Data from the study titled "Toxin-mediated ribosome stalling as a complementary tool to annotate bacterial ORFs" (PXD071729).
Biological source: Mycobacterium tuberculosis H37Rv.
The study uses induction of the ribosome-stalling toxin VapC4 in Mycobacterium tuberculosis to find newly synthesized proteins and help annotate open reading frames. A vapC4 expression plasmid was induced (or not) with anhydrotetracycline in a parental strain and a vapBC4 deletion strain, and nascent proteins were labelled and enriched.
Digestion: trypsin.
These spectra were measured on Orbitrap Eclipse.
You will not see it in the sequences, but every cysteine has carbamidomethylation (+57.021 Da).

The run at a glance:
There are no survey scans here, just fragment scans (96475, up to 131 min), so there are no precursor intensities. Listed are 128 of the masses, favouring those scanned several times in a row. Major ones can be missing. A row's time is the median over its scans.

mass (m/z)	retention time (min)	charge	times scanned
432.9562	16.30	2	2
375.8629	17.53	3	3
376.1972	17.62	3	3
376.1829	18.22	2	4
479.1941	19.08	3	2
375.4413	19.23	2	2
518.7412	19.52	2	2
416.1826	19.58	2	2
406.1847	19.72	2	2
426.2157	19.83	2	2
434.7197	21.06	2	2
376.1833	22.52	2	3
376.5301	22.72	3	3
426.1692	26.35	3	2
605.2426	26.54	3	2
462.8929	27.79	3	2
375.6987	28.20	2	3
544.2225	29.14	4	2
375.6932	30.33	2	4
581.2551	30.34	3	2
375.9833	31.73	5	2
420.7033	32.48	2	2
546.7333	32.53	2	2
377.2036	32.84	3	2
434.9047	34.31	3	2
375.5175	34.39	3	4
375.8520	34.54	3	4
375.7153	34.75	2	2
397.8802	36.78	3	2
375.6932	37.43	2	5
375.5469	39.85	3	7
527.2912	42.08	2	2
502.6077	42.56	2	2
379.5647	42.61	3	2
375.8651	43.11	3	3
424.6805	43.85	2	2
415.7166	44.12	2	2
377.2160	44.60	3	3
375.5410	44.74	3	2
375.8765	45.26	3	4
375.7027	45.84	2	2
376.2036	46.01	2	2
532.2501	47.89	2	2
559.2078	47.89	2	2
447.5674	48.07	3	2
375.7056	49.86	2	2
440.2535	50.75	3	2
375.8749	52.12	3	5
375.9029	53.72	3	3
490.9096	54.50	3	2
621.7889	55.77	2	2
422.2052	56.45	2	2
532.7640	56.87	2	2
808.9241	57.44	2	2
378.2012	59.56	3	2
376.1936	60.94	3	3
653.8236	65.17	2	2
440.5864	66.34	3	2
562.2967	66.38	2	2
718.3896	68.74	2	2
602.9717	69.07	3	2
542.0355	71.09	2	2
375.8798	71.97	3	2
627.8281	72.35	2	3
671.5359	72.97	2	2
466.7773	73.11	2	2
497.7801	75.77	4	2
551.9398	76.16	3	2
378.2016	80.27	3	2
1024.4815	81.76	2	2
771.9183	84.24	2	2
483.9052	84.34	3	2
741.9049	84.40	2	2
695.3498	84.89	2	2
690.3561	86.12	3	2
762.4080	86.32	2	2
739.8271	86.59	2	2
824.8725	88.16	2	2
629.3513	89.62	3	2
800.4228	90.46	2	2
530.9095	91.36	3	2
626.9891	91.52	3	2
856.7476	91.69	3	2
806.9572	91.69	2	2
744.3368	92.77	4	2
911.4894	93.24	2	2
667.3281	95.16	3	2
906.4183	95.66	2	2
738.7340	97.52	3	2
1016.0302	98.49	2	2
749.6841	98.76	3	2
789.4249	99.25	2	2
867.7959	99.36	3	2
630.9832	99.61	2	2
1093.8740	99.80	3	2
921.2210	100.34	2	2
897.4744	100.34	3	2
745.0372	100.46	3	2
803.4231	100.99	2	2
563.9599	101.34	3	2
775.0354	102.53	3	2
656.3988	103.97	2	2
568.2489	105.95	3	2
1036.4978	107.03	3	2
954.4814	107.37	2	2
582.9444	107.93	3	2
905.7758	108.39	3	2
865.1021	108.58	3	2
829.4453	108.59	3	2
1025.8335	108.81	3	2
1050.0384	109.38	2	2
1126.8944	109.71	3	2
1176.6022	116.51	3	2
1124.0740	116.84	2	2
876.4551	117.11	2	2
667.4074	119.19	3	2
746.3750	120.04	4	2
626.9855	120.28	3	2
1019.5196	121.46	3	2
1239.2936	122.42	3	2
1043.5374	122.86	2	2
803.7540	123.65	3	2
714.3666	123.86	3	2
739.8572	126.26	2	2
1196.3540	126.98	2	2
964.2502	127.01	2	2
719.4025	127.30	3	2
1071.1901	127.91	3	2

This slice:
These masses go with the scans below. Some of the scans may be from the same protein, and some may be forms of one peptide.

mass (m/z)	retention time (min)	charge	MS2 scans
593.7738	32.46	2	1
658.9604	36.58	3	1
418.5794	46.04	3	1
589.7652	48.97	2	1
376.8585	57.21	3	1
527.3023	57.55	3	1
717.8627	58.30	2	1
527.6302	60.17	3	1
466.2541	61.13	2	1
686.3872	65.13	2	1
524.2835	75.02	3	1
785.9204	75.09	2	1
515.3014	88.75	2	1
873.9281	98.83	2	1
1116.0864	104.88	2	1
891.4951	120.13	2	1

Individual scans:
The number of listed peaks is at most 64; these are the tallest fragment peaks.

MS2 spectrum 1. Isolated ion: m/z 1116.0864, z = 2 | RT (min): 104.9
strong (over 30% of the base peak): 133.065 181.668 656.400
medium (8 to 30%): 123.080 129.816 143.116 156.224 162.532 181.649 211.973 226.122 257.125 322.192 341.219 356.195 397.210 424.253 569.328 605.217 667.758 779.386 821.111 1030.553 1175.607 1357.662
Rank 1: GAQVLVGSEDVDGVFTPGELLK with an M+1 precursor, 60% or other, 40%
Fragment matches: 656.400 y6; 257.125 b3; 356.195 b4; 341.219 internal QVL; 397.210 internal PGEL

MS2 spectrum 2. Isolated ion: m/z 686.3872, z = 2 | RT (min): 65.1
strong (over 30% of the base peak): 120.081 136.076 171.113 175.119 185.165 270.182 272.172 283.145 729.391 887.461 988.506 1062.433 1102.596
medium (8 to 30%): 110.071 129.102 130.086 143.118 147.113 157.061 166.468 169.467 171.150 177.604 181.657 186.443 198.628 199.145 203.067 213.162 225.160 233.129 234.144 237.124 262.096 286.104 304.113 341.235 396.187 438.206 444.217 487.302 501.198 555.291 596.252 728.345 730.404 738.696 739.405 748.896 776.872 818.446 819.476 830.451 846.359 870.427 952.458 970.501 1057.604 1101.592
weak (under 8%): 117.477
Rank 1: AVVITGTPEQLSR with an M+1 precursor, 90%
Fragment matches: 175.119 y1; 729.391 y6; 887.461 y8; 988.506 y9; 1101.592 y10; 171.113 b2; 270.182 b3; 870.427 y8-NH3; 970.501 y9-H2O; 143.118 a2; 1102.596 y10 isotope

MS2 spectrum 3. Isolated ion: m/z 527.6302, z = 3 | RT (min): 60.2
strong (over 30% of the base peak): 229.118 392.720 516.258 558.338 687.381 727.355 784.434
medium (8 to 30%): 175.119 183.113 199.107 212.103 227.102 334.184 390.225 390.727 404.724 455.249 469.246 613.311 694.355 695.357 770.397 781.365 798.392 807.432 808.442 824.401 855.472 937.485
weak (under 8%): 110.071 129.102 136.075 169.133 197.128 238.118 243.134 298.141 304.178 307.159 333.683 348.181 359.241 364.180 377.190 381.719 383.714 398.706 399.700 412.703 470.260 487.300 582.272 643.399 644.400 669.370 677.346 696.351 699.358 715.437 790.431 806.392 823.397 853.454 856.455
Rank 1: not identified

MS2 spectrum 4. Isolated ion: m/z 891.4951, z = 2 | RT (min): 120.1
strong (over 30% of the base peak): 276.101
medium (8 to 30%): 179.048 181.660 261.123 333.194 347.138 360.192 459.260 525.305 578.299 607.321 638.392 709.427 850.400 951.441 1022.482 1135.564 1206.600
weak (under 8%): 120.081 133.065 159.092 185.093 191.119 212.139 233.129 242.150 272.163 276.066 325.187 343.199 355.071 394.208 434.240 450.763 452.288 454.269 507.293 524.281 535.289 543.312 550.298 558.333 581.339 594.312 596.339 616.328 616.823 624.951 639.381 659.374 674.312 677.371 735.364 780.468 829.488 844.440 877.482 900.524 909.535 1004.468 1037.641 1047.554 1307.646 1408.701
Rank 1: SLAASLLASLQPVALAPC, 90%
Fragment matches: 179.048 y1; 276.101 y2; 347.138 y3; 272.163 b3; 343.199 b4; 543.312 b6; 325.187 b4-H2O; 525.305 b6-H2O; 638.392 b7-H2O; 709.427 b8-H2O; 909.535 b10-H2O; 452.288 internal PVALA

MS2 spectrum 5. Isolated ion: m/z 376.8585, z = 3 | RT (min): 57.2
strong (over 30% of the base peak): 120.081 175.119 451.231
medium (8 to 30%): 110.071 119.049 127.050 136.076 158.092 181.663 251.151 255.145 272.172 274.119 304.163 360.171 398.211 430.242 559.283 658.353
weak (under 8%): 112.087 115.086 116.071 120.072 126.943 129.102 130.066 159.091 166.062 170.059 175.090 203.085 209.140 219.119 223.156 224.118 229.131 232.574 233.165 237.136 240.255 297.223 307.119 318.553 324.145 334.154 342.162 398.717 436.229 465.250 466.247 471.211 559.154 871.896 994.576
Rank 1: FWHVESAPR, 99%
Fragment matches: 175.119 y1; 272.172 y2; 430.242 y4; 559.283 y5; 658.353 y6; 398.211 y7^2; 334.154 b2; 471.211 b3; 158.092 y1-NH3; 255.145 y2-NH3; 209.140 internal HV-CO; 237.136 internal HV; 324.145 internal WH; 110.071 imm H; 112.087 imm R-NH3; 120.081 imm F; 159.091 imm W

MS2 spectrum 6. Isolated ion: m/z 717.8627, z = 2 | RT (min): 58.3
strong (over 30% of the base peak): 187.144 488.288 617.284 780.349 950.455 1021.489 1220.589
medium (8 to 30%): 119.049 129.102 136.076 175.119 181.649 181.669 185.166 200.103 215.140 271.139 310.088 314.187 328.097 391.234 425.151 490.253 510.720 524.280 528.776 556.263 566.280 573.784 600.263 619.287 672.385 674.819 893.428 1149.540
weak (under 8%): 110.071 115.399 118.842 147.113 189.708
Rank 1: TIAQAGLYPANCR, 99%
Fragment matches: 175.119 y1; 617.284 y5; 780.349 y6; 893.428 y7; 950.455 y8; 1021.489 y9; 1149.540 y10; 1220.589 y11; 215.140 b2; 600.263 y5-NH3; 524.280 b6-H2O; 187.144 a2; 200.103 internal AQ; 271.139 internal AQA; 136.076 imm Y

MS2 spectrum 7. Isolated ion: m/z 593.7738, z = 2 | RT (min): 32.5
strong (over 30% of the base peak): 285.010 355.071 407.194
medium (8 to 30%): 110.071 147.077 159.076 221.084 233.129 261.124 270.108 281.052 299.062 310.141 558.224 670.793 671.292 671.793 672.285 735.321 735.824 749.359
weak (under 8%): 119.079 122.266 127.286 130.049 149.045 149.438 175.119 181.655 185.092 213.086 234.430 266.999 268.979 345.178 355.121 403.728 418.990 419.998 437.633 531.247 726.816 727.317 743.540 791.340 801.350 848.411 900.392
Rank 1: no peptide assigned

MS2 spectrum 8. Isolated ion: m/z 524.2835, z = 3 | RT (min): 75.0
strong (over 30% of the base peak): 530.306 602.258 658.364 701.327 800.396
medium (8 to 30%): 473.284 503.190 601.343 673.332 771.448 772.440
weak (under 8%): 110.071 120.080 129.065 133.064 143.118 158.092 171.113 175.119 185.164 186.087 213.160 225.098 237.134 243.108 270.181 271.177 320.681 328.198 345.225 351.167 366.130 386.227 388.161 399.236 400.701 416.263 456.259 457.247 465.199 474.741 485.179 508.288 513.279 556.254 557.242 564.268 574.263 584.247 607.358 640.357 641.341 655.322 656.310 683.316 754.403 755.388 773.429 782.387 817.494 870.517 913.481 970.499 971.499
Rank 1: HSYDVVVIGAGGAGLR, 99%
Fragment matches: 175.119 y1; 345.225 y3; 416.263 y4; 473.284 y5; 530.306 y6; 601.343 y7; 658.364 y8; 771.448 y9; 386.227 y9^2; 870.517 y10; 225.098 b2; 388.161 b3; 503.190 b4; 602.258 b5; 701.327 b6; 351.167 b6^2; 800.396 b7; 400.701 b7^2; 913.481 b8; 457.247 b8^2; 970.499 b9; 158.092 y1-NH3; 271.177 y2-NH3; 328.198 y3-NH3; 399.236 y4-NH3; 456.259 y5-NH3; 513.279 y6-NH3; 641.341 y8-NH3; 485.179 b4-H2O; 584.247 b5-H2O; 683.316 b6-H2O; 782.387 b7-H2O; 574.263 a5; 673.332 a6; 129.065 internal GA; 143.118 internal IG-CO; 171.113 internal IG; 185.164 internal VI-CO; 186.087 internal GAG; 213.160 internal VI; 243.108 internal GAGG; 270.181 internal VIG; 366.130 internal SYD; 465.199 internal SYDV; 110.071 imm H; 971.499 b9 isotope

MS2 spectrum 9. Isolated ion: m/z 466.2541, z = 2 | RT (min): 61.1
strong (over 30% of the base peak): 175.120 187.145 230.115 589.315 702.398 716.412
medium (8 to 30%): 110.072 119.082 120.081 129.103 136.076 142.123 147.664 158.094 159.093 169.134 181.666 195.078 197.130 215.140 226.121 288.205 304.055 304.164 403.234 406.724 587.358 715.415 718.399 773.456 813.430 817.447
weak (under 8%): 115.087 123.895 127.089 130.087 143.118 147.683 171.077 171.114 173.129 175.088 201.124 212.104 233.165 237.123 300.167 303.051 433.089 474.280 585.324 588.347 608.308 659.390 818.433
Rank 1: TQLWVER, 99%
Fragment matches: 175.120 y1; 304.164 y2; 403.234 y3; 589.315 y4; 702.398 y5; 230.115 b2; 158.094 y1-NH3; 813.430 y6-NH3; 406.724 y6-H2O^2; 212.104 b2-H2O; 159.093 imm W

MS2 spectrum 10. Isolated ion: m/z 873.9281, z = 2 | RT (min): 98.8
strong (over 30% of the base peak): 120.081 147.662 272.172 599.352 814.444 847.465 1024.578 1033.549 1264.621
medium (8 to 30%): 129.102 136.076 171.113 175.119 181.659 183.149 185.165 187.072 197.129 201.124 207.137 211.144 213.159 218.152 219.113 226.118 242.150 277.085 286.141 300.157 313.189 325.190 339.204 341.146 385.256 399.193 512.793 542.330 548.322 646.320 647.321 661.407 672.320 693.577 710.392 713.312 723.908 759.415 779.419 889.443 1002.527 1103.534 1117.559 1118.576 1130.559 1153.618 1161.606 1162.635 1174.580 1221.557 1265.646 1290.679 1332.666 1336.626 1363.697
Rank 1: DALDGNQWGELYLPR, 99%
Fragment matches: 175.119 y1; 272.172 y2; 385.256 y3; 548.322 y4; 661.407 y5; 847.465 y7; 1033.549 y8; 1161.606 y9; 1332.666 y11; 187.072 b2; 300.157 b3; 286.141 internal LDG; 136.076 imm Y

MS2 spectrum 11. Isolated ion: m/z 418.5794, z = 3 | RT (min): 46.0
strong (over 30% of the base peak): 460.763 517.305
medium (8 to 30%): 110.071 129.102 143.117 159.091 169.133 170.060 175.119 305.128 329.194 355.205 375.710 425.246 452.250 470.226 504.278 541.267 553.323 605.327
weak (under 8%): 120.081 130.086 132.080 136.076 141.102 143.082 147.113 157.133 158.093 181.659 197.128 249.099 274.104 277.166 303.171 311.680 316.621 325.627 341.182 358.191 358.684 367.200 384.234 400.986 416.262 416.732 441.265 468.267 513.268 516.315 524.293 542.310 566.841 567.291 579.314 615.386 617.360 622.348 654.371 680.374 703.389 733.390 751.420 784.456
Rank 1: not identified

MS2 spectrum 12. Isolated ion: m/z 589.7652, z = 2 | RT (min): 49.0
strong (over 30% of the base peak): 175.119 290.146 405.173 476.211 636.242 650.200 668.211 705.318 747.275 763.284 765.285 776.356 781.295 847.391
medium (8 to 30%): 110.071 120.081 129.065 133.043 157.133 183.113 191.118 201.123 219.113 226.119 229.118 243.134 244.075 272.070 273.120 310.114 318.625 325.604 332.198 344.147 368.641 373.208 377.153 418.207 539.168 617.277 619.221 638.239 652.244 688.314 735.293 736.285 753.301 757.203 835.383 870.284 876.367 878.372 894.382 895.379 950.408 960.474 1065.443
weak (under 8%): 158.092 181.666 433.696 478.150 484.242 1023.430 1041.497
Rank 1: LDDFADEPEK, 90%
Fragment matches: 373.208 y3; 617.277 y5; 688.314 y6; 835.383 y7; 950.408 y8; 1065.443 y9; 229.118 b2; 344.147 b3; 484.242 y4-H2O; 201.123 a2; 120.081 imm F
Likely also present: AFLAAGTEQRD, charge 2, m/z 589.79; its peaks: 219.113 b2; 290.146 y2; 332.198 b3; 418.207 y3; 705.318 y6; 776.356 y7; 847.391 y8; 960.474 y9

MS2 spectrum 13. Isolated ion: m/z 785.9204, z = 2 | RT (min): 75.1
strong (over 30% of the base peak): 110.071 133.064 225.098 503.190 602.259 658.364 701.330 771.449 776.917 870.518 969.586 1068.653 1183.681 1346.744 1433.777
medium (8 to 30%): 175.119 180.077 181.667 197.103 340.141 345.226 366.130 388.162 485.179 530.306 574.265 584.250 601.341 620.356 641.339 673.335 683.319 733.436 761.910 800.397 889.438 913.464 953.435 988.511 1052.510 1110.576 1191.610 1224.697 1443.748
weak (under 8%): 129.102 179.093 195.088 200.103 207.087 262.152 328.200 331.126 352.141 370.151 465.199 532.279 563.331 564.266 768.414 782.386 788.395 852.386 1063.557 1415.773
Same neutral mass as scan 8, in a different charge state and at about the same time. Recurring here: scan 8's b7, y1, y3, y6, y7, y8, y9 and y10.
Rank 1: HSYDVVVIGAGGAGLR, 99%
Fragment matches: 175.119 y1; 345.226 y3; 530.306 y6; 601.341 y7; 658.364 y8; 771.449 y9; 870.518 y10; 969.586 y11; 1068.653 y12; 1183.681 y13; 1346.744 y14; 1433.777 y15; 225.098 b2; 388.162 b3; 503.190 b4; 602.259 b5; 701.330 b6; 800.397 b7; 328.200 y3-NH3; 641.339 y8-NH3; 1415.773 y15-H2O; 207.087 b2-H2O; 370.151 b3-H2O; 485.179 b4-H2O; 584.250 b5-H2O; 683.319 b6-H2O; 782.386 b7-H2O; 197.103 a2; 574.265 a5; 673.335 a6; 776.917 precursor-H2O^2; 366.130 internal SYD; 465.199 internal SYDV; 110.071 imm H
Likely also present: GIIHAAGITNDQLVTSM[Oxidation]TGDAVR, charge 3, m/z 786.07; its peaks: 563.331 b6; 620.356 b7; 733.436 b8; 852.386 y8; 953.435 y9; 1052.510 y10; 1063.557 b11; 1191.610 b12

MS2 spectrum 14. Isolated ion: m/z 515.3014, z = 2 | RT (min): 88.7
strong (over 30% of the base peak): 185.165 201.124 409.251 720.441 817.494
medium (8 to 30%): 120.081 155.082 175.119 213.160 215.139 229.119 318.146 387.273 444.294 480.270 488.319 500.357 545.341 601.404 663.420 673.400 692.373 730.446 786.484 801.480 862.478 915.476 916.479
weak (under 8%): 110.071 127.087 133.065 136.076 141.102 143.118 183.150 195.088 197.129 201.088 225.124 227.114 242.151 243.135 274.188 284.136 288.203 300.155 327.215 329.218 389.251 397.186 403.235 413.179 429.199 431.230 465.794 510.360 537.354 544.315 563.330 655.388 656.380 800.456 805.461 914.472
Rank 1: DLAEIVTIR, 99%
Fragment matches: 175.119 y1; 288.203 y2; 389.251 y3; 488.319 y4; 601.404 y5; 730.446 y6; 801.480 y7; 229.119 b2; 300.155 b3; 429.199 b4; 201.124 a2
Likely also present: VLPGYILVR, charge 2, m/z 515.33; its peaks: 213.160 b2; 274.188 y2; 387.273 y3; 500.357 y4; 663.420 y5; 720.441 y6; 817.494 y7

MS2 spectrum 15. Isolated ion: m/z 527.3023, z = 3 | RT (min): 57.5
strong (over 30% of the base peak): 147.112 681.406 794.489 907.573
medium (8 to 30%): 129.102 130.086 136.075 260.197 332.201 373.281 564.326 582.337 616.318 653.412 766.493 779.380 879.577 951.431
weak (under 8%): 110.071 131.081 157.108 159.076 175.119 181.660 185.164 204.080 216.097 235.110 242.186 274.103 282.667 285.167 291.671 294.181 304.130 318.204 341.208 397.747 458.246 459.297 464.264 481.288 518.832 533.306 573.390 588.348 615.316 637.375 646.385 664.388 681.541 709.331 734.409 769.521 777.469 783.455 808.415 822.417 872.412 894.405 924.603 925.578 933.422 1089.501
Rank 1: IGLRPSGNGPTAIAAGK, 60% or other, 40%
Fragment matches: 147.112 y1; 459.297 y5; 681.406 b7; 341.208 b7^2; 129.102 y1-H2O; 130.086 y1-NH3; 664.388 b7-NH3; 332.201 b7-H2O^2; 653.412 a7
Likely also present: RQPVTVLLK, charge 2, m/z 527.34; its peaks: 260.197 y2; 285.167 b2; 373.281 y3; 481.288 b4; 582.337 b5; 769.521 y7; 794.489 b7; 907.573 b8

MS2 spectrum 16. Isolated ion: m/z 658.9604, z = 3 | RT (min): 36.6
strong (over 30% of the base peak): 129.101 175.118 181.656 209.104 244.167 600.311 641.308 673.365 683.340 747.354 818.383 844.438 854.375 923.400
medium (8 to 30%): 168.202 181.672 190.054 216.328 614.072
Rank 1: AHTVMAEGGCAAAM[Oxidation]GNANPK with an M+1 precursor, 90%
Fragment matches: 244.167 y2; 600.311 y6; 747.354 y7; 818.383 y8; 209.104 b2; 854.375 b9; 129.101 y1-H2O

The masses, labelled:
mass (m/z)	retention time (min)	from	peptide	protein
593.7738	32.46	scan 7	not assigned	-
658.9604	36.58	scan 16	AHTVMAEGGCAAAM[Oxidation]GNANPK with an M+1 precursor	Probable succinate dehydrogenase [iron-sulfur subunit] (Succinic dehydrogenase) (O53670)
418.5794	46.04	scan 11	not assigned	-
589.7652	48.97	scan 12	LDDFADEPEK	Rv3403c
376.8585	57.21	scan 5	FWHVESAPR	Rv3403c
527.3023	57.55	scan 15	IGLRPSGNGPTAIAAGK (uncertain)	Rv3403c, if the peptide is right
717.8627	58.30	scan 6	TIAQAGLYPANCR	agpS
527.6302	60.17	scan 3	not assigned	-
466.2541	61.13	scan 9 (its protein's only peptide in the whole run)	TQLWVER	Rv2923c (rests on one peptide)
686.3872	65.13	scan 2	AVVITGTPEQLSR with an M+1 precursor	fas
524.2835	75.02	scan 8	HSYDVVVIGAGGAGLR	Probable succinate dehydrogenase [iron-sulfur subunit] (Succinic dehydrogenase) (O53670)
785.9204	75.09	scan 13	HSYDVVVIGAGGAGLR	Probable succinate dehydrogenase [iron-sulfur subunit] (Succinic dehydrogenase) (O53670)
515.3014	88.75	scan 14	DLAEIVTIR	Rv3403c
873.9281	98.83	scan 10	DALDGNQWGELYLPR	Rv3403c
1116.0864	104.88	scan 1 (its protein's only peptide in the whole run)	GAQVLVGSEDVDGVFTPGELLK with an M+1 precursor (uncertain)	Rv2923c, if the peptide is right (rests on one peptide)
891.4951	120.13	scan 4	SLAASLLASLQPVALAPC	Rv3403c

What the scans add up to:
- Scans 4, 5, 10, 12 and 14: 5 peptides of Uncharacterized protein Rv3403c (Rv3403c, P9WKZ5). These scans cover residues 79-88, 123-137, 159-167, 501-509 and 516-533 of its 533 residues. Scan 15 may belong here too.
- Scans 8, 13 and 16: 2 peptides of Probable succinate dehydrogenase [iron-sulfur subunit] (Succinic dehydrogenase) (Rv0248c, O53670). These scans cover residues 7-22 and 45-64 of its 646 residues.